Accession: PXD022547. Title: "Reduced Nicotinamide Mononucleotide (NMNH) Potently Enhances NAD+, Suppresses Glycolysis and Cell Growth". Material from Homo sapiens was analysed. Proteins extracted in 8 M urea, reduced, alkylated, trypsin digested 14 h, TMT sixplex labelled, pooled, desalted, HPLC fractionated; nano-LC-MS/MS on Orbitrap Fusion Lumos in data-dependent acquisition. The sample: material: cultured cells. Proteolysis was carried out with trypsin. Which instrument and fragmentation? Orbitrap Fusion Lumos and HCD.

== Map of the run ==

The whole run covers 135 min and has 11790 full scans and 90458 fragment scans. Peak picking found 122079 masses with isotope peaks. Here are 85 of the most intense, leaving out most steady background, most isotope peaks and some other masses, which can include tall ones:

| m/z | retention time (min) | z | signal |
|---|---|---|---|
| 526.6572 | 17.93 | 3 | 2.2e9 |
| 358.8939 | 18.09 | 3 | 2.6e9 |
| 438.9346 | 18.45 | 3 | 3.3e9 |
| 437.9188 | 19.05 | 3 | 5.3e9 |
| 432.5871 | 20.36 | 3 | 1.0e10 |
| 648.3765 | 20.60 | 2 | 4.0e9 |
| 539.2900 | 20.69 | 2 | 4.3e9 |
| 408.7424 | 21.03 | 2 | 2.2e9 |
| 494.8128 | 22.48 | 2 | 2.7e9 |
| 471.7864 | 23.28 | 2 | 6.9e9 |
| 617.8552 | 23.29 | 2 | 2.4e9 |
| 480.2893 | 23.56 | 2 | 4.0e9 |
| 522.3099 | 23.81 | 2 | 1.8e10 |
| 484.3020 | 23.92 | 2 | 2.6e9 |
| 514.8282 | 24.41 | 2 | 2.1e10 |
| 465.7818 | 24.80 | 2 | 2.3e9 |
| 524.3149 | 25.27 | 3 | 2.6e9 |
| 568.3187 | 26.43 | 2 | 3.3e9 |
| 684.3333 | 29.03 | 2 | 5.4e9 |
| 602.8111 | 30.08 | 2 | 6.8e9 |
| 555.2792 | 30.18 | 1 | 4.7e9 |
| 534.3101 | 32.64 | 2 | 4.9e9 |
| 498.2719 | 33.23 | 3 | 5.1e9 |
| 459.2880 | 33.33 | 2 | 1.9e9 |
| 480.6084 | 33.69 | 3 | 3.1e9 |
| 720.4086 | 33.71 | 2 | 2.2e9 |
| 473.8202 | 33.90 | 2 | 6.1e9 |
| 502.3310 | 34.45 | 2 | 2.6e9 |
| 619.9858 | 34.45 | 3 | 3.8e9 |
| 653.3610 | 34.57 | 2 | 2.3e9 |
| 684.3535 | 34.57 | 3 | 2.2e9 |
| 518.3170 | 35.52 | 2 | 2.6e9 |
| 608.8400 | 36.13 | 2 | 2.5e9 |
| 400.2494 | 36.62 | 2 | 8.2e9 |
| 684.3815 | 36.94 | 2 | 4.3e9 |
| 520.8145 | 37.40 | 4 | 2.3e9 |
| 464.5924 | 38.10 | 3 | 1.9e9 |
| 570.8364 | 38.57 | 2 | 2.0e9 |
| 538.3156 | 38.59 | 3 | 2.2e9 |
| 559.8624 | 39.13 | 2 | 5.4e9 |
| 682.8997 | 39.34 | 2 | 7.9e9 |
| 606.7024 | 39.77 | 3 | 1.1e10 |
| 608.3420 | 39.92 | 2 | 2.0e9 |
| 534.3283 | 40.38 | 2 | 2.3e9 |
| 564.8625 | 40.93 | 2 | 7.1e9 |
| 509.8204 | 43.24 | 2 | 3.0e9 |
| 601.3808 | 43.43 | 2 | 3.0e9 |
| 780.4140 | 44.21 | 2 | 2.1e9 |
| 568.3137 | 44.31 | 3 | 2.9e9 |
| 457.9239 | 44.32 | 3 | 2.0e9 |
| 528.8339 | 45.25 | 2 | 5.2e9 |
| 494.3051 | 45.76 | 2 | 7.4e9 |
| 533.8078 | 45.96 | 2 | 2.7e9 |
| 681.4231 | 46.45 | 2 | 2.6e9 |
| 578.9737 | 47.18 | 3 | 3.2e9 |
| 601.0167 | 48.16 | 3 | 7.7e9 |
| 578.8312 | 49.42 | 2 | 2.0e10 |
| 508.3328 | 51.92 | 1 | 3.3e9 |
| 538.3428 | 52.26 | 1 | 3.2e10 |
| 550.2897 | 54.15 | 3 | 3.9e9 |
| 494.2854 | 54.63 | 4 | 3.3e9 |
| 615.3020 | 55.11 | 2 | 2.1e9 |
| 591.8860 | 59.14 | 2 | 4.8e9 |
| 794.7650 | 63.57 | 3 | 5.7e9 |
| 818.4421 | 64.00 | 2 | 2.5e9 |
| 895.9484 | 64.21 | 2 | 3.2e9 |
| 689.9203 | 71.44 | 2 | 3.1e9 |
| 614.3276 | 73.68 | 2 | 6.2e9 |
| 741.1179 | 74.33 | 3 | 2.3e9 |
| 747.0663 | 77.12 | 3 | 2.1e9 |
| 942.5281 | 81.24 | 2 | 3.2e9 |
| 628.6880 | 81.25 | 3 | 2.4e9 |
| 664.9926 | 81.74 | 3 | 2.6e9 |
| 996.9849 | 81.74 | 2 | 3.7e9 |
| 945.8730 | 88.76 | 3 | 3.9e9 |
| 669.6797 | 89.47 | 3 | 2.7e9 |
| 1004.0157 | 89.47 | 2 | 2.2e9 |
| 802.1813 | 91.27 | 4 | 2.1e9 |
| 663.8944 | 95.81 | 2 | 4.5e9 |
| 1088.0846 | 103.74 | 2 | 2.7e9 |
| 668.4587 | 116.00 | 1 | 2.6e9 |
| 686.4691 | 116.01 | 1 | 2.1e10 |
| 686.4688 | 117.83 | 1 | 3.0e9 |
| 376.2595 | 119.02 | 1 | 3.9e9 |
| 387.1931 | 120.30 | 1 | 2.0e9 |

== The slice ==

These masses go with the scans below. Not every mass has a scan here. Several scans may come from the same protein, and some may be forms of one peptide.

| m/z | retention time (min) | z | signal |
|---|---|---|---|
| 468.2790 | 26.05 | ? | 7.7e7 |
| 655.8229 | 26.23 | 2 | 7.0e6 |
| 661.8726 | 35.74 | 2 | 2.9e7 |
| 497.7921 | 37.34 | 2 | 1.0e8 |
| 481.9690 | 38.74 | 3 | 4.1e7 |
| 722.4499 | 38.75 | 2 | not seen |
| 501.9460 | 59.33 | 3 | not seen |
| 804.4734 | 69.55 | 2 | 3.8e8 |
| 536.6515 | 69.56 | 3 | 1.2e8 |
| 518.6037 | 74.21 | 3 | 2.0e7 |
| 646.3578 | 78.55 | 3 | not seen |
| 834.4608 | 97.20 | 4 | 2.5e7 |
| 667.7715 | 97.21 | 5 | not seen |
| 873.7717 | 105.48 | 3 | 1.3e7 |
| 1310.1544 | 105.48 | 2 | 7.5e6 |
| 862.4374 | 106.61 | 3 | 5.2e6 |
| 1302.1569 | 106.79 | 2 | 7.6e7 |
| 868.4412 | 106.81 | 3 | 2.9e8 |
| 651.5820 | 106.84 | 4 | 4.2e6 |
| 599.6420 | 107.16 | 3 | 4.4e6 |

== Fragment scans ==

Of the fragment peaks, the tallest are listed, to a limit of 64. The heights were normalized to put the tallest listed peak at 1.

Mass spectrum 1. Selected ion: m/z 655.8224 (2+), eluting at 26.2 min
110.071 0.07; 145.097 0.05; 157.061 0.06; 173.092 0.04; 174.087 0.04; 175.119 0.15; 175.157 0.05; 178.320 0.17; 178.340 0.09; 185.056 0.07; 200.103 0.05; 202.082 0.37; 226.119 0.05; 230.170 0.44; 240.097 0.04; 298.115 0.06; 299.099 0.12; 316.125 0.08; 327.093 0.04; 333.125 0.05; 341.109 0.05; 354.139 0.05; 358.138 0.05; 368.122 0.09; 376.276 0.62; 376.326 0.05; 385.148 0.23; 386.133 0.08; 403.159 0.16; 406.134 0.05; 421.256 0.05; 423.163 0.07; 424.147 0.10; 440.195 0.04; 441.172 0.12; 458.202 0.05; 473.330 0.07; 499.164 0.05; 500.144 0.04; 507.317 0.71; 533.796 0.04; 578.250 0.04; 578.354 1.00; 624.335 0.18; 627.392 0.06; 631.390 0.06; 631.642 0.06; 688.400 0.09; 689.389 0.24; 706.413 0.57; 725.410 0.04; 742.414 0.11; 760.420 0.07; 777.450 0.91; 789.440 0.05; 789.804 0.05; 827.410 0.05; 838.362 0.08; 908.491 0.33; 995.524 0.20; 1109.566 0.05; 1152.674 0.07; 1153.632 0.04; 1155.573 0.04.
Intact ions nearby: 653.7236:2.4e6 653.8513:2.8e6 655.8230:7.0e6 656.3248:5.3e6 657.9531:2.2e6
Call: SNNSMAQAMK[TMT6plex]
Match probability: 99%
Source protein: Charged multivesicular body protein 2a (CHMP2A, O43633)
Peak annotations:
m/z 174.087: a2
m/z 185.056: b2-NH3
m/z 200.103: int. AQ
m/z 202.082: b2
m/z 230.170: intact tag
m/z 298.115: b3-H2O
m/z 299.099: b3-NH3
m/z 316.125: b3
m/z 333.125: int. NSM
m/z 376.276: y1
m/z 385.148: b4-H2O
m/z 386.133: b4-NH3
m/z 403.159: b4
m/z 507.317: y2
m/z 578.354: y3
m/z 688.400: y4-H2O
m/z 689.389: y4-NH3
m/z 706.413: y4
m/z 760.420: y5-NH3
m/z 777.450: y5
m/z 908.491: y6
m/z 995.524: y7
m/z 1109.566: y8

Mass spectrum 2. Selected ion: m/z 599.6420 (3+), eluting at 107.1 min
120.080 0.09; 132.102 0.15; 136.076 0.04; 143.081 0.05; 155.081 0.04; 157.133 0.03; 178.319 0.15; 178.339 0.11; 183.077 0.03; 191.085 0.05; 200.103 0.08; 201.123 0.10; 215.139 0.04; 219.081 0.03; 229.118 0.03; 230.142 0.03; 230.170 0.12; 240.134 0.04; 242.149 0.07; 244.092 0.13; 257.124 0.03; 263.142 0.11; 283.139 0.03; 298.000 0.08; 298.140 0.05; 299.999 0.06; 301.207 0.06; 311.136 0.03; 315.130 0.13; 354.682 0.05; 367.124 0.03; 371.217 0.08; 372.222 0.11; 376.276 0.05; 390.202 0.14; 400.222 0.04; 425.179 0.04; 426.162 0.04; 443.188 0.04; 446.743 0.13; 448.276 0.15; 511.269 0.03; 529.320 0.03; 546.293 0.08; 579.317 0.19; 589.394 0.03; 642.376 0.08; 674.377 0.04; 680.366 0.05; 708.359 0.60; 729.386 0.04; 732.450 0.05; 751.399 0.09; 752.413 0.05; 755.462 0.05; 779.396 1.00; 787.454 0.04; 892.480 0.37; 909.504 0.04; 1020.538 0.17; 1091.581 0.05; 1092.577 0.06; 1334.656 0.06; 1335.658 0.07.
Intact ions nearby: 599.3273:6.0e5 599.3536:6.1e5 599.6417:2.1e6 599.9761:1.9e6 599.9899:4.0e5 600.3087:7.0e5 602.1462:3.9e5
Call: [TMT6plex]-AFMEALQAGADISMI
Match probability: 99%
Source protein: Heat shock protein HSP 90-beta (HSP90AB1, P08238) (or a close relative)
Peak annotations:
m/z 120.080: Imm-F
m/z 132.102: y1
m/z 191.085: int. SM-CO
m/z 200.103: int. QA
m/z 201.123: int. IS
m/z 219.081: int. SM
m/z 229.118: int. DI
m/z 230.170: intact tag
m/z 242.149: int. LQ
m/z 244.092: int. GAD
m/z 257.124: int. QAG
m/z 263.142: y2
m/z 301.207: b1
m/z 315.130: int. AGAD
m/z 448.276: b2
m/z 579.317: b3
m/z 680.366: a4
m/z 708.359: b4
m/z 751.399: a5
m/z 779.396: b5
m/z 892.480: b6
m/z 1020.538: b7
m/z 1091.581: b8
m/z 1092.577: b8 isotope
m/z 1334.656: b11
m/z 1335.658: b11 isotope

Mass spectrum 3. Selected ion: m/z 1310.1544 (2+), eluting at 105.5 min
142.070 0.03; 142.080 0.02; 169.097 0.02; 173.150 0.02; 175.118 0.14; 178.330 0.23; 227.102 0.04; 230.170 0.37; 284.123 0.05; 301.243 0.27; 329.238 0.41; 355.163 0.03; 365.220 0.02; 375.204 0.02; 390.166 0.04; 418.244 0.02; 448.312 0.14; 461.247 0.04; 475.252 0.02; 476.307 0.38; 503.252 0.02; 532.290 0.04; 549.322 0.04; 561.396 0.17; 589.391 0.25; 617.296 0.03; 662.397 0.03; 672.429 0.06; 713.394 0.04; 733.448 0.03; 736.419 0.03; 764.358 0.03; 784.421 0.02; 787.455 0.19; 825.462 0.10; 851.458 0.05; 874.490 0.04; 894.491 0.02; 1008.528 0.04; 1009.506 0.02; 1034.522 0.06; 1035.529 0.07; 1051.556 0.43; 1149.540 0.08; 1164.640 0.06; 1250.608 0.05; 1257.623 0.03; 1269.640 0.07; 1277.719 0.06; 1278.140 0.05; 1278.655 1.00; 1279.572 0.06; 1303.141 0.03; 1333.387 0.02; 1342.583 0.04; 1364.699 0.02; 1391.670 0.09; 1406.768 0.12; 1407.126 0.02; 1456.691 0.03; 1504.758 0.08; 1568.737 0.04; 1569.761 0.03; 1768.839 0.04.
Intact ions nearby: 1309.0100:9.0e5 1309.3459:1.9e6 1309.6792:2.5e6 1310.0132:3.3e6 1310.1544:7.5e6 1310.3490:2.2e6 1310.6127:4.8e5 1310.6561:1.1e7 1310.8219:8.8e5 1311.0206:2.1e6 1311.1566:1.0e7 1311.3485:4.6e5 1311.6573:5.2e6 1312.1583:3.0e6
Call: [TMT6plex]-VFIM[Oxidation]DSC[Carbamidomethyl]DELIPEYLNFIR
Match probability: 99%
Source protein: Heat shock protein HSP 90-beta (HSP90AB1, P08238)
Peak annotations:
m/z 175.118: y1
m/z 227.102: int. PE
m/z 230.170: intact tag
m/z 301.243: a1
m/z 329.238: b1
m/z 375.204: int. LNF
m/z 390.166: int. PEY
m/z 418.244: y3-NH3
m/z 448.312: a2
m/z 476.307: b2
m/z 503.252: int. IPEY
m/z 532.290: y4-NH3
m/z 561.396: a3
m/z 589.391: b3
m/z 617.296: int. PEYLN
m/z 662.397: y5
m/z 672.429: b4-CH4SO
m/z 736.419: b4
m/z 764.358: int. PEYLNF
m/z 787.455: b5-CH4SO
m/z 825.462: y6
m/z 851.458: b5
m/z 874.490: b6-CH4SO
m/z 1034.522: y8-NH3
m/z 1035.529: y8-NH3 isotope
m/z 1051.556: y8
m/z 1149.540: b8-CH4SO
m/z 1164.640: y9
m/z 1277.719: y10
m/z 1342.583: b9
m/z 1391.670: b10-CH4SO
m/z 1406.768: y11
m/z 1504.758: y12-NH3
m/z 1568.737: b11
m/z 1768.839: y14

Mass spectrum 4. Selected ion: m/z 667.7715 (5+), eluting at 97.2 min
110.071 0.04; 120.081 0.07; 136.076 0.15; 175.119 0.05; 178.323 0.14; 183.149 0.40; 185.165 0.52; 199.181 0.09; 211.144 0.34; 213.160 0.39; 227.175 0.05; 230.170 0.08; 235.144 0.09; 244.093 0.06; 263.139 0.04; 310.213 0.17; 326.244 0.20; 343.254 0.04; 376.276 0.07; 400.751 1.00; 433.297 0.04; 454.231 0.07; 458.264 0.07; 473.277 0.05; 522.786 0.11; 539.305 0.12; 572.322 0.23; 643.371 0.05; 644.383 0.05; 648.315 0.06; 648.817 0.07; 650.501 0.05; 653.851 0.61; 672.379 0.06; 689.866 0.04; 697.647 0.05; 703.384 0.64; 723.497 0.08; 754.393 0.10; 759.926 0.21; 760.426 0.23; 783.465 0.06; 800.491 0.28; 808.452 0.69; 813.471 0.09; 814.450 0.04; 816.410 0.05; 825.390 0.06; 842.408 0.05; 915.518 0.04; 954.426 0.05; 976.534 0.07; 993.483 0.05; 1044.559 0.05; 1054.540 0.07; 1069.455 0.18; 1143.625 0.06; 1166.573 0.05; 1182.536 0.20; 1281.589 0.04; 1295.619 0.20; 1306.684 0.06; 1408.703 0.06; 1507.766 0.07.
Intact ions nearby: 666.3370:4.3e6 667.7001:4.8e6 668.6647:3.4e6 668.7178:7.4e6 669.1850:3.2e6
Call: IVLLDESFHPLNELVPLVYVEDPK[TMT6plex]GNR
Match probability: 99%
Source protein: Alpha-2-macroglobulin (A2M, Q7SIH1, Bos taurus), a common contaminant
Peak annotations:
m/z 110.071: Imm-H
m/z 120.081: Imm-F
m/z 136.076: Imm-Y
m/z 175.119: y1
m/z 183.149: int. PL-CO
m/z 185.165: a2
m/z 199.181: int. LL-CO
m/z 211.144: int. PL
m/z 213.160: b2
m/z 227.175: int. LL
m/z 230.170: intact tag
m/z 235.144: int. VY-CO
m/z 244.093: int. NE
m/z 263.139: int. VY
m/z 310.213: int. LVP
m/z 326.244: b3
m/z 400.751: y5(2+)
m/z 454.231: int. PLNE
m/z 458.264: y6(2+)
m/z 473.277: int. PLVY
m/z 522.786: y7(2+)
m/z 539.305: y12(3+)
m/z 572.322: y8(2+)
m/z 653.851: y9(2+)
m/z 689.866: b12(2+)
m/z 703.384: y10(2+)
m/z 754.393: b13(2+)
m/z 759.926: y11(2+)
m/z 760.426: y11(2+) isotope
m/z 783.465: y5-NH3
m/z 800.491: y5
m/z 808.452: y12(2+)
m/z 915.518: y6
m/z 1044.559: y7
m/z 1143.625: y8
m/z 1306.684: y9
m/z 1507.766: b13

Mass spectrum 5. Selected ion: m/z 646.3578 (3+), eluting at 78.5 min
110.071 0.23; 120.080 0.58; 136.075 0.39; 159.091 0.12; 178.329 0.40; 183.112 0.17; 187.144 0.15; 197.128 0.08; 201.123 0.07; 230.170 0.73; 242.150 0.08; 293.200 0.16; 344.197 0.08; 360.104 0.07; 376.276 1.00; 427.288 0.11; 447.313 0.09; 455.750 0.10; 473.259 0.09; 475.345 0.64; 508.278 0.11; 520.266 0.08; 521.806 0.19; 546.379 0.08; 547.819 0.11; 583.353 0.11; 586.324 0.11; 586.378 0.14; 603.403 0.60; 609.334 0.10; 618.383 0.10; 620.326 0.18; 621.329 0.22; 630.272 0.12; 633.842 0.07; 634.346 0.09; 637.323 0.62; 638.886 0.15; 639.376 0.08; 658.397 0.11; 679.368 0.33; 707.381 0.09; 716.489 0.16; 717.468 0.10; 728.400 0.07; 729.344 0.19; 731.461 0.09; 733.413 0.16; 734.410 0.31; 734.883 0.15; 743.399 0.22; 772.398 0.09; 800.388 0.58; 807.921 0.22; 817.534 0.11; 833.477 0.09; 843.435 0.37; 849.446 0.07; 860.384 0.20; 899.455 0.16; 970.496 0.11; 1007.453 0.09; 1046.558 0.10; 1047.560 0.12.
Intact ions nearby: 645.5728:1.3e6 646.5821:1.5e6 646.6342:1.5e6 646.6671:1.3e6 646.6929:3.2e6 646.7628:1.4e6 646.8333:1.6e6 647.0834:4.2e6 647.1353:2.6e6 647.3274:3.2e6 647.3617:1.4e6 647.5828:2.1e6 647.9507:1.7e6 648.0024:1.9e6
Call: SPTSQEVMFLTIQVK[TMT6plex]
Match probability: 99%
Source protein: Alpha-2-macroglobulin (A2M, Q7SIH1, Bos taurus), a common contaminant
Peak annotations:
m/z 120.080: Imm-F
m/z 230.170: intact tag
m/z 376.276: y1
m/z 475.345: y2
m/z 586.378: y3-NH3
m/z 603.403: y3
m/z 630.272: b6
m/z 716.489: y4
m/z 729.344: b7
m/z 817.534: y5
m/z 860.384: b8
m/z 1007.453: b9

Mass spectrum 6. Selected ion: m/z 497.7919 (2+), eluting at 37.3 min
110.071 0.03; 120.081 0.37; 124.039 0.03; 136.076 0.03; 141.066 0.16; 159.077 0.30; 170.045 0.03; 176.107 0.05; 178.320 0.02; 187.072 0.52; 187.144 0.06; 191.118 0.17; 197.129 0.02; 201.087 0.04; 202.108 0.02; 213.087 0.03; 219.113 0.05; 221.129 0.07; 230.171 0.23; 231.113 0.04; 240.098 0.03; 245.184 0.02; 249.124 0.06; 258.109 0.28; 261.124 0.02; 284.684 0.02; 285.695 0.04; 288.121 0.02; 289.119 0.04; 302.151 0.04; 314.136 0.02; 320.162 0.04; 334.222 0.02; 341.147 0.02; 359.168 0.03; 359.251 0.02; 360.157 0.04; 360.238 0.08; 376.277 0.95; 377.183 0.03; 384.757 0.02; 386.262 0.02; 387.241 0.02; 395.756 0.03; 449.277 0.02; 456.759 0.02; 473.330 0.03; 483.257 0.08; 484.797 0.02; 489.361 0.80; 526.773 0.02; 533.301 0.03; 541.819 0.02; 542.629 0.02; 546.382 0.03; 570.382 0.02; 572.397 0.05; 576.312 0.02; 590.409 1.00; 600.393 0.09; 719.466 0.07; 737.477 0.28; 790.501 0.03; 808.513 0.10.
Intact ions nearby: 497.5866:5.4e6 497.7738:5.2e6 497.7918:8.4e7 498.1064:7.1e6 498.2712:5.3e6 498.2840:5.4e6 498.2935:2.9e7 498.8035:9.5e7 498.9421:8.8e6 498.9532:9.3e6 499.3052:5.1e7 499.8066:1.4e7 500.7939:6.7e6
Call: GEAFTLK[TMT6plex]
Match probability: 98%
Source protein: Alpha-2-macroglobulin (A2M, Q7SIH1, Bos taurus), a common contaminant
Peak annotations:
m/z 120.081: Imm-F
m/z 159.077: a2
m/z 187.072: b2
m/z 191.118: int. AF-CO
m/z 201.087: int. EA
m/z 219.113: int. AF
m/z 221.129: int. FT-CO
m/z 230.171: intact tag
m/z 231.113: int. FT-H2O
m/z 240.098: b3-H2O
m/z 249.124: int. FT
m/z 258.109: b3
m/z 302.151: int. AFT-H2O
m/z 320.162: int. AFT
m/z 359.251: y1-NH3
m/z 360.238: y4-H2O(2+)
m/z 376.277: y1
m/z 395.756: y5-H2O(2+)
m/z 489.361: y2
m/z 572.397: y3-H2O
m/z 590.409: y3
m/z 719.466: y4-H2O
m/z 737.477: y4
m/z 790.501: y5-H2O
m/z 808.513: y5

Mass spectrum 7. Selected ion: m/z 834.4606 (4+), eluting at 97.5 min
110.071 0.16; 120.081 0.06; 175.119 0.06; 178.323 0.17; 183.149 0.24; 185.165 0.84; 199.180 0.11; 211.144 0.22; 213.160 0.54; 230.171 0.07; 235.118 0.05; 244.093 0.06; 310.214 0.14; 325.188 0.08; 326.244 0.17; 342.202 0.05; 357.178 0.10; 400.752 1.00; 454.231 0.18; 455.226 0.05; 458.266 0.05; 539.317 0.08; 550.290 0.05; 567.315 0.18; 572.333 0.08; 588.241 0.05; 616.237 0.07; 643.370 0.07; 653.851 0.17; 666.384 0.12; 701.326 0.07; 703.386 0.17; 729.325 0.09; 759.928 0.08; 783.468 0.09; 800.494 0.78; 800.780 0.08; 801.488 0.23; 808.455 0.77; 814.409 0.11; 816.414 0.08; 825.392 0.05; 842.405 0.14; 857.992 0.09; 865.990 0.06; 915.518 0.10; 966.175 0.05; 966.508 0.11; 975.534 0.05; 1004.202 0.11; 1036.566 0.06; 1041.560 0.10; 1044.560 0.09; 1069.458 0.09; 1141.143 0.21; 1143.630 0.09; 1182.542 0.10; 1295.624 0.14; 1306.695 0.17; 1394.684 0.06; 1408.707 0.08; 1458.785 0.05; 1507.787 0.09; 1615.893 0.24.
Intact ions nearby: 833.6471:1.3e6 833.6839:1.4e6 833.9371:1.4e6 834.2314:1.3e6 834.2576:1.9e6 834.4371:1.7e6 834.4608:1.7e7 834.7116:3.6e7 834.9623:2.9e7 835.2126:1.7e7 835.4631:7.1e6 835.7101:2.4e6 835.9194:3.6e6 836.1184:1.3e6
Same neutral mass as scan 4, at another charge and at about the same time. Recurring here: scan 4's y6(2+), y7, y8, y9, y9(2+), y10(2+), y11(2+) and y12(2+).
Call: IVLLDESFHPLNELVPLVYVEDPK[TMT6plex]GNR
Match probability: 99%
Source protein: Alpha-2-macroglobulin (A2M, Q7SIH1, Bos taurus), a common contaminant
Peak annotations:
m/z 110.071: Imm-H
m/z 120.081: Imm-F
m/z 175.119: y1
m/z 183.149: int. PL-CO
m/z 185.165: a2
m/z 211.144: int. PL
m/z 213.160: b2
m/z 230.171: intact tag
m/z 235.118: int. HP
m/z 244.093: int. NE
m/z 310.214: int. LVP
m/z 325.188: int. PLN
m/z 326.244: b3
m/z 342.202: int. LLD
m/z 357.178: int. LNE
m/z 400.752: y5(2+)
m/z 454.231: int. PLNE
m/z 458.266: y6(2+)
m/z 567.315: int. PLNEL
m/z 572.333: y13(3+)
m/z 653.851: y9(2+)
m/z 666.384: int. PLNELV
m/z 703.386: y10(2+)
m/z 759.928: y11(2+)
m/z 783.468: y5-NH3
m/z 800.494: y5
m/z 808.455: y12(2+)
m/z 857.992: y13(2+)
m/z 915.518: y6
m/z 966.175: y23(3+)
m/z 966.508: y23(3+) isotope
m/z 1041.560: y25(3+)
m/z 1044.560: y7
m/z 1141.143: y18(2+)
m/z 1143.630: y8
m/z 1306.695: y9
m/z 1507.787: b13
m/z 1615.893: y12

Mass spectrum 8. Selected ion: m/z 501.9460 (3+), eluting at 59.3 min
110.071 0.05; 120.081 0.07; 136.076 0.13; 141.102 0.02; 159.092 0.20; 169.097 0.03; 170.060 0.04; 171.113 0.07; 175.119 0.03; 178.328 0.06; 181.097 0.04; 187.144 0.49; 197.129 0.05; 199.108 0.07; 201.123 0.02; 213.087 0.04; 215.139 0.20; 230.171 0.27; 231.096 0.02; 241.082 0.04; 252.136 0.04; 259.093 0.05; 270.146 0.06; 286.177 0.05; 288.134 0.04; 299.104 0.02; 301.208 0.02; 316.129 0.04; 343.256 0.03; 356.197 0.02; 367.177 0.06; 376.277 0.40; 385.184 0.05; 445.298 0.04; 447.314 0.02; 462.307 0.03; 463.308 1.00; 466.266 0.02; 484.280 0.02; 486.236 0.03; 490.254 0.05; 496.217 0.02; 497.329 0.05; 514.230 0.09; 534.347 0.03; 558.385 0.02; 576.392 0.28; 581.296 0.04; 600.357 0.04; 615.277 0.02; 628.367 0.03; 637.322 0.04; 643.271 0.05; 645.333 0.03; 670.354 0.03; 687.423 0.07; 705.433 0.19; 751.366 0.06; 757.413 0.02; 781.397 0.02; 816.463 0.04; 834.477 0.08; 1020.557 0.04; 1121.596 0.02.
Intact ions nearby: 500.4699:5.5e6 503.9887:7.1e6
Call: TLAPTWEELSK[TMT6plex]
Match probability: 99%
Source protein: Thioredoxin domain-containing protein 5 (TXNDC5, Q8NBS9)
Peak annotations:
m/z 141.102: int. AP-CO
m/z 159.092: Imm-W
m/z 169.097: int. AP
m/z 171.113: int. PT-CO
m/z 181.097: int. PT-H2O
m/z 187.144: a2
m/z 197.129: b2-H2O
m/z 199.108: int. PT
m/z 201.123: int. LS
m/z 215.139: b2
m/z 230.171: intact tag
m/z 231.096: int. EE-CO
m/z 241.082: int. EE-H2O
m/z 252.136: int. APT-H2O
m/z 259.093: int. EE
m/z 270.146: int. APT
m/z 286.177: b3
m/z 288.134: int. TW
m/z 316.129: int. WE
m/z 367.177: int. PTW-H2O
m/z 376.277: y1
m/z 385.184: int. PTW
m/z 445.298: y2-H2O
m/z 463.308: y2
m/z 466.266: b5-H2O
m/z 484.280: b5
m/z 514.230: int. PTWE
m/z 558.385: y3-H2O
m/z 576.392: y3
m/z 643.271: int. PTWEE
m/z 670.354: b6
m/z 687.423: y4-H2O
m/z 705.433: y4
m/z 816.463: y5-H2O
m/z 834.477: y5
m/z 1020.557: y6
m/z 1121.596: y7

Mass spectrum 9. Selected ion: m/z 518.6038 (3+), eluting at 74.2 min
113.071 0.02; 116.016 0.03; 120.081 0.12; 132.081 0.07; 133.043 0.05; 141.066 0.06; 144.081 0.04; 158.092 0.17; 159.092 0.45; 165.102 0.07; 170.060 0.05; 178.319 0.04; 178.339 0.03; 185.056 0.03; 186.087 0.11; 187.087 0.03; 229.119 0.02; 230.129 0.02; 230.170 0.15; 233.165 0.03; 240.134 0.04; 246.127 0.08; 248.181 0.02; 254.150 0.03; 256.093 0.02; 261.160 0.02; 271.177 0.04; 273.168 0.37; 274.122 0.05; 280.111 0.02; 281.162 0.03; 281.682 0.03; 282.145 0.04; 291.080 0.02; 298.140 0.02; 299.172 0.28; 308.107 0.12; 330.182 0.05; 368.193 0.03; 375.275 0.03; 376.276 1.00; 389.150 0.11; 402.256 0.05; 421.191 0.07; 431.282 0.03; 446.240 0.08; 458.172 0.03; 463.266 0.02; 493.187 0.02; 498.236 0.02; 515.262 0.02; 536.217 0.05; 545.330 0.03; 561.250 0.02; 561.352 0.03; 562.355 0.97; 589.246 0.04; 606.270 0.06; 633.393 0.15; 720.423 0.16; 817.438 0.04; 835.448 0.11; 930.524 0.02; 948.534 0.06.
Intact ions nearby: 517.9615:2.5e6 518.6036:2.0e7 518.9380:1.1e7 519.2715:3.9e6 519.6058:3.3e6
Call: NALFC[Carbamidomethyl]LDSAWK[TMT6plex]
Match probability: 99%
Source protein: Alpha-2-macroglobulin (A2M, Q7SIH1, Bos taurus), a common contaminant
Peak annotations:
m/z 120.081: Imm-F
m/z 133.043: Imm-C(cam)
m/z 158.092: a2
m/z 159.092: Imm-W
m/z 186.087: b2
m/z 229.119: int. LD
m/z 230.170: intact tag
m/z 233.165: int. LF-CO
m/z 246.127: int. C[Carbamidomethyl]L-CO
m/z 261.160: int. LF
m/z 271.177: a3
m/z 273.168: y2-NH3(2+)
m/z 274.122: int. C[Carbamidomethyl]L
m/z 280.111: int. FC[Carbamidomethyl]-CO
m/z 281.162: b3-H2O
m/z 281.682: y2(2+)
m/z 282.145: b3-NH3
m/z 299.172: b3
m/z 308.107: int. FC[Carbamidomethyl]
m/z 376.276: y1
m/z 389.150: int. C[Carbamidomethyl]LD
m/z 421.191: int. LFC[Carbamidomethyl]
m/z 446.240: b4
m/z 536.217: int. FC[Carbamidomethyl]LD
m/z 545.330: y2-NH3
m/z 562.355: y2
m/z 589.246: b5-NH3
m/z 606.270: b5
m/z 633.393: y3
m/z 720.423: y4
m/z 817.438: y5-H2O
m/z 835.448: y5
m/z 930.524: y6-H2O
m/z 948.534: y6

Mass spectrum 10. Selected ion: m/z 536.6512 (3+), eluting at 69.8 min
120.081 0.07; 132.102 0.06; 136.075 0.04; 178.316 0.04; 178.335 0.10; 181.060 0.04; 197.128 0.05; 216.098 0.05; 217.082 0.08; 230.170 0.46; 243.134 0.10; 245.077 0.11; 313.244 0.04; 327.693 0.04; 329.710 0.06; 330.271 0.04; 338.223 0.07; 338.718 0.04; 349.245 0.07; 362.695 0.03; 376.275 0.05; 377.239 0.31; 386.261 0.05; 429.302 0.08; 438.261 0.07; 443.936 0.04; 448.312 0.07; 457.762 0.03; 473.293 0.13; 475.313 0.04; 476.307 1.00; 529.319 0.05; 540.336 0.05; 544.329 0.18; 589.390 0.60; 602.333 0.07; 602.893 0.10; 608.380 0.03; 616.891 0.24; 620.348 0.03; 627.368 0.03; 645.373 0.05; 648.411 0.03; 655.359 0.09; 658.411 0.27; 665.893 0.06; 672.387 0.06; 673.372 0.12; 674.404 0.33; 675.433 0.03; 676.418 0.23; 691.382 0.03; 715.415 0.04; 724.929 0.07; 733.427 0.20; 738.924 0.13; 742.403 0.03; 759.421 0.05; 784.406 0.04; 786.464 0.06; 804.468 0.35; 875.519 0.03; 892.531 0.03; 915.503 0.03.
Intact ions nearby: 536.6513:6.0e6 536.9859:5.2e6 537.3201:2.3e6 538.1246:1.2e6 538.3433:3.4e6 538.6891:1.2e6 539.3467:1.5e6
Call: [TMT6plex]-FVLSQAK[TMT6plex]DEL
Match probability: 99%
Source protein: Thioredoxin domain-containing protein 5 (TXNDC5, Q8NBS9)
Peak annotations:
m/z 120.081: Imm-F
m/z 132.102: y1
m/z 216.098: int. SQ
m/z 217.082: int. DE-CO
m/z 230.170: intact tag
m/z 243.134: y2-H2O
m/z 245.077: int. DE
m/z 349.245: a1
m/z 377.239: b1
m/z 429.302: int. AK[TMT6plex]
m/z 448.312: a2
m/z 457.762: y6-H2O(2+)
m/z 473.293: int. K[TMT6plex]D
m/z 476.307: b2
m/z 544.329: int. AK[TMT6plex]D
m/z 589.390: b3
m/z 602.333: int. K[TMT6plex]DE
m/z 608.380: b7-NH3(2+)
m/z 616.891: b7(2+)
m/z 658.411: b4-H2O
m/z 665.893: b8-NH3(2+)
m/z 672.387: int. QAK[TMT6plex]D
m/z 673.372: int. AK[TMT6plex]DE
m/z 674.404: b8(2+)
m/z 676.418: b4
m/z 715.415: y4-H2O
m/z 733.427: y4
m/z 738.924: b9(2+)
m/z 786.464: b5-H2O
m/z 804.468: precursor(2+)
m/z 875.519: b6
m/z 915.503: y6-NH3

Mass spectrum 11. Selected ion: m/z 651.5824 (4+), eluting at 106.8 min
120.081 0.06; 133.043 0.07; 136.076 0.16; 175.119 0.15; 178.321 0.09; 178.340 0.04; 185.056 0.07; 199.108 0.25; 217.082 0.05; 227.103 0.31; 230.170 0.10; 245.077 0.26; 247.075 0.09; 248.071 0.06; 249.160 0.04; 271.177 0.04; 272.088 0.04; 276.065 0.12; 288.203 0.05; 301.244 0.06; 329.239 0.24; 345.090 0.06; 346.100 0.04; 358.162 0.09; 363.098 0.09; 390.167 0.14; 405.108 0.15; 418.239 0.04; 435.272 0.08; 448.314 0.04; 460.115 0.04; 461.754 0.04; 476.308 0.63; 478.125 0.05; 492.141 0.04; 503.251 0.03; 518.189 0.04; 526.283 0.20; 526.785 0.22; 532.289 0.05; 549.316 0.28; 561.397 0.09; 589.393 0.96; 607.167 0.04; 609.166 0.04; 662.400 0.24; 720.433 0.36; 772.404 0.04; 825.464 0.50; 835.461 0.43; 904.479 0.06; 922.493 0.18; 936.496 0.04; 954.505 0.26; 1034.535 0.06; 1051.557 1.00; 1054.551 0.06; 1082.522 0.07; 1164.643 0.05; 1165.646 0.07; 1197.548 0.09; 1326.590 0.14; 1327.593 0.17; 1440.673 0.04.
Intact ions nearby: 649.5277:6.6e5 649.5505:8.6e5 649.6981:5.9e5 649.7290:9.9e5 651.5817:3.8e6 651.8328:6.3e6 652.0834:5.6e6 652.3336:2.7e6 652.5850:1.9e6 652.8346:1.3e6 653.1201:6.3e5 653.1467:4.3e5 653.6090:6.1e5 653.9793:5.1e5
Compared with scan 3, this peptide measures about 15.99 Da lighter. The peaks in common include that scan's b1, b2, b3, y1, y5, y6, y8 and y9. Moved by the same mass: scan 3's b4 to 720.433, b5 to 835.461, b9 to 1326.590.
Call: [TMT6plex]-VFIMDSC[Carbamidomethyl]DELIPEYLNFIR
Match probability: 99%
Source protein: Heat shock protein HSP 90-beta (HSP90AB1, P08238)
Peak annotations:
m/z 120.081: Imm-F
m/z 133.043: Imm-C(cam)
m/z 136.076: Imm-Y
m/z 175.119: y1
m/z 199.108: int. PE-CO
m/z 217.082: int. DE-CO
m/z 227.103: int. PE
m/z 230.170: intact tag
m/z 245.077: int. DE
m/z 247.075: int. MD
m/z 248.071: int. SC[Carbamidomethyl]
m/z 271.177: y2-NH3
m/z 276.065: int. C[Carbamidomethyl]D
m/z 288.203: y2
m/z 301.244: a1
m/z 329.239: b1
m/z 345.090: int. DSC[Carbamidomethyl]-H2O
m/z 358.162: int. DEL
m/z 363.098: int. DSC[Carbamidomethyl]
m/z 390.167: int. PEY
m/z 405.108: int. C[Carbamidomethyl]DE
m/z 435.272: y3
m/z 448.314: a2
m/z 476.308: b2
m/z 478.125: int. DSC[Carbamidomethyl]D
m/z 492.141: int. SC[Carbamidomethyl]DE
m/z 503.251: int. IPEY
m/z 518.189: int. C[Carbamidomethyl]DEL
m/z 526.283: y8(2+)
m/z 526.785: y8(2+) isotope
m/z 532.289: y4-NH3
m/z 549.316: y4
m/z 561.397: a3
m/z 589.393: b3
m/z 662.400: y5
m/z 720.433: b4
m/z 825.464: y6
m/z 835.461: b5
m/z 904.479: b6-H2O
m/z 922.493: b6
m/z 936.496: y7-H2O
m/z 954.505: y7
m/z 1034.535: y8-NH3
m/z 1051.557: y8
m/z 1082.522: b7
m/z 1164.643: y9
m/z 1197.548: b8
m/z 1326.590: b9
m/z 1327.593: b9 isotope

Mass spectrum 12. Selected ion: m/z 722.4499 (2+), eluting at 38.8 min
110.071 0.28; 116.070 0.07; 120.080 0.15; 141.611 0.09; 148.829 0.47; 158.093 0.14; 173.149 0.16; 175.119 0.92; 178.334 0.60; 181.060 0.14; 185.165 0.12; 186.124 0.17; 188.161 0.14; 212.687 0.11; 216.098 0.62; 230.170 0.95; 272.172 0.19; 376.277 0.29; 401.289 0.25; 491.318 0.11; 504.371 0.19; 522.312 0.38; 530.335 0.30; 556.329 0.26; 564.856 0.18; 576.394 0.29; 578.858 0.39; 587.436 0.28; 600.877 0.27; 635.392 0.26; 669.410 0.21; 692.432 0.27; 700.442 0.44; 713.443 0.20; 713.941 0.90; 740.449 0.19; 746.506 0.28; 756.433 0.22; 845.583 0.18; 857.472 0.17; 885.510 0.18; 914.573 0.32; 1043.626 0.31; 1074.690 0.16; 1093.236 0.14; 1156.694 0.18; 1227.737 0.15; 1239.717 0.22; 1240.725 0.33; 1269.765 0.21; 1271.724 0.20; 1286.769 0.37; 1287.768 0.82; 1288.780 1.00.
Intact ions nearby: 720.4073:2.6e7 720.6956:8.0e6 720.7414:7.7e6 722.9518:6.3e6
Call: [TMT6plex]-K[TMT6plex]TPEELLR
Match probability: 99%
Source protein: Charged multivesicular body protein 2a (CHMP2A, O43633)
Peak annotations:
m/z 158.093: y1-NH3
m/z 175.119: y1
m/z 230.170: intact tag
m/z 401.289: y3
m/z 522.312: b5(2+)
m/z 530.335: y4
m/z 578.858: b6(2+)
m/z 587.436: b1
m/z 635.392: b7(2+)
m/z 713.443: precursor-H2O(2+)
m/z 713.941: precursor-NH3(2+)
m/z 756.433: y6
m/z 857.472: y7
m/z 914.573: b4
m/z 1043.626: b5
m/z 1156.694: b6
m/z 1269.765: b7

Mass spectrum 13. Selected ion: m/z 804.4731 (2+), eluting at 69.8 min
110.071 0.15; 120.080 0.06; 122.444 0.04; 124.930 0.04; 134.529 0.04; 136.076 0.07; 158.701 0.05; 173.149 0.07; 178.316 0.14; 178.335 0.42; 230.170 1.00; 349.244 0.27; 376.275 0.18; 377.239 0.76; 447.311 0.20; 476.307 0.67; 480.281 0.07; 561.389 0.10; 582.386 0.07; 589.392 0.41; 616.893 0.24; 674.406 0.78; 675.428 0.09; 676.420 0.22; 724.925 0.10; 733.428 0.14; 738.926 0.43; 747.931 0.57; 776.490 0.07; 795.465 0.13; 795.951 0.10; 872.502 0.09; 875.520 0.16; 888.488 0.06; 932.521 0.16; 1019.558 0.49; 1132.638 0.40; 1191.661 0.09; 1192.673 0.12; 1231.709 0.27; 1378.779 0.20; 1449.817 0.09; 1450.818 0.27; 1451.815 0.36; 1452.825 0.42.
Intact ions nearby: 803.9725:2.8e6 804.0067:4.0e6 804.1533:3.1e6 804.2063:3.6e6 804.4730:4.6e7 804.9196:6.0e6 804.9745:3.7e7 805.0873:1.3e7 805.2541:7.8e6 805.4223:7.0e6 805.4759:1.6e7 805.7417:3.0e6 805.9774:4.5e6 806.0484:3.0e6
The same neutral mass as scan 10, at another charge and at about the same time. The peaks in common include scan 10's b2, b3, b4, b6, b7(2+), b8(2+), b9(2+) and y4.
Call: [TMT6plex]-FVLSQAK[TMT6plex]DEL
Match probability: 99%
Source protein: Thioredoxin domain-containing protein 5 (TXNDC5, Q8NBS9)
Peak annotations:
m/z 120.080: Imm-F
m/z 230.170: intact tag
m/z 349.244: a1
m/z 377.239: b1
m/z 476.307: b2
m/z 589.392: b3
m/z 616.893: b7(2+)
m/z 674.406: b8(2+)
m/z 676.420: b4
m/z 733.428: y4
m/z 738.926: b9(2+)
m/z 795.465: precursor-H2O(2+)
m/z 875.520: b6
m/z 932.521: y6
m/z 1019.558: y7
m/z 1132.638: y8
m/z 1231.709: y9

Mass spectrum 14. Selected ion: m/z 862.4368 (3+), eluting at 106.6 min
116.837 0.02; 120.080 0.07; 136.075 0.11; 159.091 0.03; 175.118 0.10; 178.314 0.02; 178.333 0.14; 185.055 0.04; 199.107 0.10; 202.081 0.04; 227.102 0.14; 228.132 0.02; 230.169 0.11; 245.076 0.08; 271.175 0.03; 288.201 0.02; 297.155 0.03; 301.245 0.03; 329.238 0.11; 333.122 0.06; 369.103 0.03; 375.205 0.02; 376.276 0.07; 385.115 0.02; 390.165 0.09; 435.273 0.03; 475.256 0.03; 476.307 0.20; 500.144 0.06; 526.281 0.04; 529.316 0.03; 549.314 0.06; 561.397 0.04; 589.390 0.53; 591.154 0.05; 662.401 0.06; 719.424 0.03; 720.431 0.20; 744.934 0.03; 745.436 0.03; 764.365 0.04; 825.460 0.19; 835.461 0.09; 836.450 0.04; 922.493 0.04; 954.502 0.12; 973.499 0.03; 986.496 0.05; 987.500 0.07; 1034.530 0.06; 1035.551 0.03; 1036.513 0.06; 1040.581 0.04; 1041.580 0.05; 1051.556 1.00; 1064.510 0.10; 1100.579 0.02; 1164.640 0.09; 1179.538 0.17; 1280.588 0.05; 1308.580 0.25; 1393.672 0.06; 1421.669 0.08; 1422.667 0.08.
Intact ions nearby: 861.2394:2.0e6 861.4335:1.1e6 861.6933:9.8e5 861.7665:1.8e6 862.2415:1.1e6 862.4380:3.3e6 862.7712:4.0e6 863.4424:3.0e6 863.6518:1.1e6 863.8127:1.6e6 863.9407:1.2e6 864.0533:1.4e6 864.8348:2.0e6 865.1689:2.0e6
Compared with scan 11, the neutral mass is about 18.01 Da lighter. Shared peaks include that scan's y3, y4, y5, y6, y7, y8, y8(2+) and y9. Moved by the same mass: scan 11's b8 to 1179.538, b9 to 1308.580.
Call: [TMT6plex]-VFIMDSC[Carbamidomethyl]D[Dehydrated]ELIPEYLNFIR
Match probability: 80%
Close rivals: [TMT6plex]-VFIMDS[Dehydrated]C[Carbamidomethyl]DELIPEYLNFIR (confidence 5%)
Same sequence; the site is what is uncertain.
Source protein: Heat shock protein HSP 90-beta (HSP90AB1, P08238)
Peak annotations (top candidate):
m/z 120.080: Imm-F
m/z 136.075: Imm-Y
m/z 175.118: y1
m/z 199.107: int. PE-CO
m/z 227.102: int. PE
m/z 228.132: int. LN
m/z 230.169: intact tag
m/z 271.175: y2-NH3
m/z 288.201: y2
m/z 301.245: a1
m/z 329.238: b1
m/z 375.205: int. LNF
m/z 390.165: int. PEY
m/z 435.273: y3
m/z 476.307: b2
m/z 526.281: y8(2+)
m/z 549.314: y4
m/z 561.397: a3
m/z 589.390: b3
m/z 662.401: y5
m/z 720.431: b4
m/z 764.365: int. PEYLNF
m/z 825.460: y6
m/z 835.461: b5
m/z 922.493: b6
m/z 954.502: y7
m/z 1034.530: y8-NH3
m/z 1051.556: y8
m/z 1064.510: b7-H2O
m/z 1164.640: y9
m/z 1179.538: b8
m/z 1280.588: a9
m/z 1308.580: b9
m/z 1393.672: a10
m/z 1421.669: b10
m/z 1422.667: b10 isotope

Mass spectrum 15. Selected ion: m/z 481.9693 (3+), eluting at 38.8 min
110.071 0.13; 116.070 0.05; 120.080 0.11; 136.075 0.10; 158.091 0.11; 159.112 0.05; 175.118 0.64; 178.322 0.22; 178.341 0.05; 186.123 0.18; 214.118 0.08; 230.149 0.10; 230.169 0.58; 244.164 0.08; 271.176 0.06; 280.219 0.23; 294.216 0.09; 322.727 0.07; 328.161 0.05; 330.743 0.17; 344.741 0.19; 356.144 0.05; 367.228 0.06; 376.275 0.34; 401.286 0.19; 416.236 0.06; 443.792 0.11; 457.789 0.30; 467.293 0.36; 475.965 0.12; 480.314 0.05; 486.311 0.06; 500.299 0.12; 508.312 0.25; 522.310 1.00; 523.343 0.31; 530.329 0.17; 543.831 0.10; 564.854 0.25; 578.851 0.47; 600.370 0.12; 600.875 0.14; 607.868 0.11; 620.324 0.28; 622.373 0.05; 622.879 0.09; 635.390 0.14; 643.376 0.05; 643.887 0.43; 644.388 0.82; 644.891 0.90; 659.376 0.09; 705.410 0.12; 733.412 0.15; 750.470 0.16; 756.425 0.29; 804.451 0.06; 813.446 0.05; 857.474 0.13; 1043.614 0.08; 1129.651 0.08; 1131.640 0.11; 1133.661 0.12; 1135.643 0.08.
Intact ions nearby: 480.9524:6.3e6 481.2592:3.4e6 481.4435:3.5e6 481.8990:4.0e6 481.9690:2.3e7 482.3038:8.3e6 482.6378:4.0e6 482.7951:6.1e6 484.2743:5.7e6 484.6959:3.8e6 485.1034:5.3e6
Same neutral mass as scan 12, at another charge and at about the same time. Recurring here: scan 12's b5(2+), b6(2+), b7(2+), y1, y3, y4, y6 and y7.
Call: [TMT6plex]-K[TMT6plex]TPEELLR
Match probability: 99%
Source protein: Charged multivesicular body protein 2a (CHMP2A, O43633)
Peak annotations:
m/z 158.091: y1-NH3
m/z 175.118: y1
m/z 230.169: intact tag
m/z 271.176: y2-NH3
m/z 294.216: b1(2+)
m/z 344.741: b2(2+)
m/z 356.144: int. PEE
m/z 401.286: y3
m/z 457.789: b4(2+)
m/z 475.965: precursor-H2O(3+)
m/z 522.310: b5(2+)
m/z 530.329: y4
m/z 578.851: b6(2+)
m/z 635.390: b7(2+)
m/z 659.376: y5
m/z 756.425: y6
m/z 857.474: y7
m/z 1043.614: b5

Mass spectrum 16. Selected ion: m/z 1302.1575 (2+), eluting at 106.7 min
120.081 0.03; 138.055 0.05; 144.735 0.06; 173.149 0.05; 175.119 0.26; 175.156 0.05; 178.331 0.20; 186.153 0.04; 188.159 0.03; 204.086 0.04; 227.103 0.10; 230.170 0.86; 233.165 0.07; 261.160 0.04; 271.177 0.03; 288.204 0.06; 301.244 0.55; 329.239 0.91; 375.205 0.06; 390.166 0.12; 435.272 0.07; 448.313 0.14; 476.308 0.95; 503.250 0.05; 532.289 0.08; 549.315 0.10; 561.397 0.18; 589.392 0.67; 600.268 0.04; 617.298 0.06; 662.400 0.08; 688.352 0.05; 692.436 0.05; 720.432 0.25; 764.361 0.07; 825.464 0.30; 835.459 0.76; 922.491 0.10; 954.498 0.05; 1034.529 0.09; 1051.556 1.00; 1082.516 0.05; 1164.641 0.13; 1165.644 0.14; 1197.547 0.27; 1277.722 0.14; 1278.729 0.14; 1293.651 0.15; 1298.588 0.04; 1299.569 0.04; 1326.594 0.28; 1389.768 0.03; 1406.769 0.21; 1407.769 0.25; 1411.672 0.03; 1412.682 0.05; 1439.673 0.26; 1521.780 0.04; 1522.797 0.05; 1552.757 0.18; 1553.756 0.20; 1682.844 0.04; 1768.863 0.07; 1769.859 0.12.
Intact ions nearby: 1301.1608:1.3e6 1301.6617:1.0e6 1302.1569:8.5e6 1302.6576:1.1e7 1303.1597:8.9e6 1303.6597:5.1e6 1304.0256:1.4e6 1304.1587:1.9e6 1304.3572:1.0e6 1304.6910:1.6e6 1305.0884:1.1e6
The same neutral mass as scan 11, in a different charge state and at about the same time. Shared peaks include that scan's y2, y3, y4, y5, y6, y7, y8 and y9.
Call: [TMT6plex]-VFIMDSC[Carbamidomethyl]DELIPEYLNFIR
Match probability: 99%
Source protein: Heat shock protein HSP 90-beta (HSP90AB1, P08238)
Peak annotations:
m/z 120.081: Imm-F
m/z 175.119: y1
m/z 227.103: int. PE
m/z 230.170: intact tag
m/z 233.165: int. FI-CO
m/z 261.160: int. FI
m/z 271.177: y2-NH3
m/z 288.204: y2
m/z 301.244: a1
m/z 329.239: b1
m/z 375.205: int. LNF
m/z 390.166: int. PEY
m/z 435.272: y3
m/z 448.313: a2
m/z 476.308: b2
m/z 503.250: int. IPEY
m/z 532.289: y4-NH3
m/z 549.315: y4
m/z 561.397: a3
m/z 589.392: b3
m/z 617.298: int. PEYLN
m/z 662.400: y5
m/z 692.436: a4
m/z 720.432: b4
m/z 764.361: int. PEYLNF
m/z 825.464: y6
m/z 835.459: b5
m/z 922.491: b6
m/z 954.498: y7
m/z 1034.529: y8-NH3
m/z 1051.556: y8
m/z 1082.516: b7
m/z 1164.641: y9
m/z 1165.644: y9 isotope
m/z 1197.547: b8
m/z 1277.722: y10
m/z 1278.729: y10 isotope
m/z 1293.651: precursor-NH3(2+)
m/z 1298.588: a9
m/z 1326.594: b9
m/z 1406.769: y11
m/z 1407.769: y11 isotope
m/z 1411.672: a10
m/z 1412.682: a10 isotope
m/z 1439.673: b10
m/z 1521.780: y12
m/z 1552.757: b11
m/z 1553.756: b11 isotope
m/z 1768.863: y14
m/z 1769.859: y14 isotope

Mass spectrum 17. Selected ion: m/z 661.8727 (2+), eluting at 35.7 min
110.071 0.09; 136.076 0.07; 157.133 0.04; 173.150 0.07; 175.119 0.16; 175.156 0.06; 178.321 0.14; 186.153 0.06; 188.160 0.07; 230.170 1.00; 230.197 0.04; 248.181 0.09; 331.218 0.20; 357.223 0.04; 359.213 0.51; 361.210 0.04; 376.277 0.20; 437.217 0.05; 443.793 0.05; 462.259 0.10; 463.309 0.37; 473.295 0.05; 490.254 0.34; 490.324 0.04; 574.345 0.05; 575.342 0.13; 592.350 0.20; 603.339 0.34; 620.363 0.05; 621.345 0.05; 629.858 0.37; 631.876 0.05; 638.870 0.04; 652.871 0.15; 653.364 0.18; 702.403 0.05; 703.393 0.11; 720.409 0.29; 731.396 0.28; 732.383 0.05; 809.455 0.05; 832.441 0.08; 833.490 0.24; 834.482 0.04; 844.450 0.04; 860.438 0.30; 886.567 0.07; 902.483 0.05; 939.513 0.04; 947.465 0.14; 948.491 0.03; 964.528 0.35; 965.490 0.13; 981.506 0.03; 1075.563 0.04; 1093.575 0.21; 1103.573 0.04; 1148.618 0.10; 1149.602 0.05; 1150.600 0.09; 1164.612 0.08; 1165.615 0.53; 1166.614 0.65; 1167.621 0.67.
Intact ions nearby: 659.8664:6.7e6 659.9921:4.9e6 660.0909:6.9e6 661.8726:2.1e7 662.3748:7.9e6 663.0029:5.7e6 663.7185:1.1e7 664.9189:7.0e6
Call: [TMT6plex]-EMLQQ[Deamidated]SK[TMT6plex]
Match probability: 99%
Source protein: Heat shock protein HSP 90-beta (HSP90AB1, P08238) (or a close relative)
Peak annotations:
m/z 230.170: intact tag
m/z 331.218: a1
m/z 359.213: b1
m/z 376.277: y1
m/z 462.259: a2
m/z 463.309: y2
m/z 490.254: b2
m/z 574.345: y3-H2O
m/z 575.342: a3
m/z 592.350: y3
m/z 603.339: b3
m/z 652.871: precursor-H2O(2+)
m/z 653.364: precursor-NH3(2+)
m/z 702.403: y4-H2O
m/z 720.409: y4
m/z 731.396: b4
m/z 832.441: a5
m/z 833.490: y5
m/z 860.438: b5
m/z 947.465: b6
m/z 964.528: y6

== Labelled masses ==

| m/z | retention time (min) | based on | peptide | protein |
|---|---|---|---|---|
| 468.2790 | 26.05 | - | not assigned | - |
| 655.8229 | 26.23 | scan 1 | SNNSMAQAMK[TMT6plex] | CHMP2A |
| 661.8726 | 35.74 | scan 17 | [TMT6plex]-EMLQQ[Deamidated]SK[TMT6plex] | HSP90AB1 (or a close relative) |
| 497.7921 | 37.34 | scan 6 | GEAFTLK[TMT6plex] | A2M of Bos taurus, a contaminant |
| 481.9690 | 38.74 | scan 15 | [TMT6plex]-K[TMT6plex]TPEELLR | CHMP2A |
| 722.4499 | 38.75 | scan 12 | [TMT6plex]-K[TMT6plex]TPEELLR | CHMP2A |
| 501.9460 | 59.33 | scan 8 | TLAPTWEELSK[TMT6plex] | TXNDC5 |
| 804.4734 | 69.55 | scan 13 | [TMT6plex]-FVLSQAK[TMT6plex]DEL | TXNDC5 |
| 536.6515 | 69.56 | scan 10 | [TMT6plex]-FVLSQAK[TMT6plex]DEL | TXNDC5 |
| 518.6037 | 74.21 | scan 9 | NALFC[Carbamidomethyl]LDSAWK[TMT6plex] | A2M of Bos taurus, a contaminant |
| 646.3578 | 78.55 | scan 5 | SPTSQEVMFLTIQVK[TMT6plex] | A2M of Bos taurus, a contaminant |
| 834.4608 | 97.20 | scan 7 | IVLLDESFHPLNELVPLVYVEDPK[TMT6plex]GNR | A2M of Bos taurus, a contaminant |
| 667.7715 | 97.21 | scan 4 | IVLLDESFHPLNELVPLVYVEDPK[TMT6plex]GNR | A2M of Bos taurus, a contaminant |
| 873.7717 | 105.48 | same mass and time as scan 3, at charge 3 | [TMT6plex]-VFIM[Oxidation]DSC[Carbamidomethyl]DELIPEYLNFIR | HSP90AB1 |
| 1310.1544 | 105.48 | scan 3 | [TMT6plex]-VFIM[Oxidation]DSC[Carbamidomethyl]DELIPEYLNFIR | HSP90AB1 |
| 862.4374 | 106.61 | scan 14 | [TMT6plex]-VFIMDSC[Carbamidomethyl]D[Dehydrated]ELIPEYLNFIR (site uncertain) | HSP90AB1 |
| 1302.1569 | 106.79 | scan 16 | [TMT6plex]-VFIMDSC[Carbamidomethyl]DELIPEYLNFIR | HSP90AB1 |
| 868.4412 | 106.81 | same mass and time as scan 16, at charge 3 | [TMT6plex]-VFIMDSC[Carbamidomethyl]DELIPEYLNFIR | HSP90AB1 |
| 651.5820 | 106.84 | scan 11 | [TMT6plex]-VFIMDSC[Carbamidomethyl]DELIPEYLNFIR | HSP90AB1 |
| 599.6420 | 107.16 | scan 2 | [TMT6plex]-AFMEALQAGADISMI | HSP90AB1 (or a close relative) |

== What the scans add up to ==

- Scans 1, 12 and 15: 2 peptides of Charged multivesicular body protein 2a (CHMP2A, O43633). These scans cover residues 9-16 and 95-104 of its 222 residues.
- Scans 2, 3, 11, 14, 16 and 17: 3 peptides of Heat shock protein HSP 90-beta (HSP90AB1, P08238). These scans cover residues 112-126, 360-378 and 393-399 of its 724 residues. 2 of the peptides could also come from a close relative.
- Scans 4, 5, 6, 7 and 9: 4 peptides of Alpha-2-macroglobulin (A2M, Q7SIH1, Bos taurus), a common contaminant. These scans cover residues 94-108, 148-174, 807-813 and 1160-1170 of its 1510 residues.
- Scans 8, 10 and 13: 2 peptides of Thioredoxin domain-containing protein 5 (TXNDC5, Q8NBS9). These scans cover residues 355-365 and 423-432 of its 432 residues.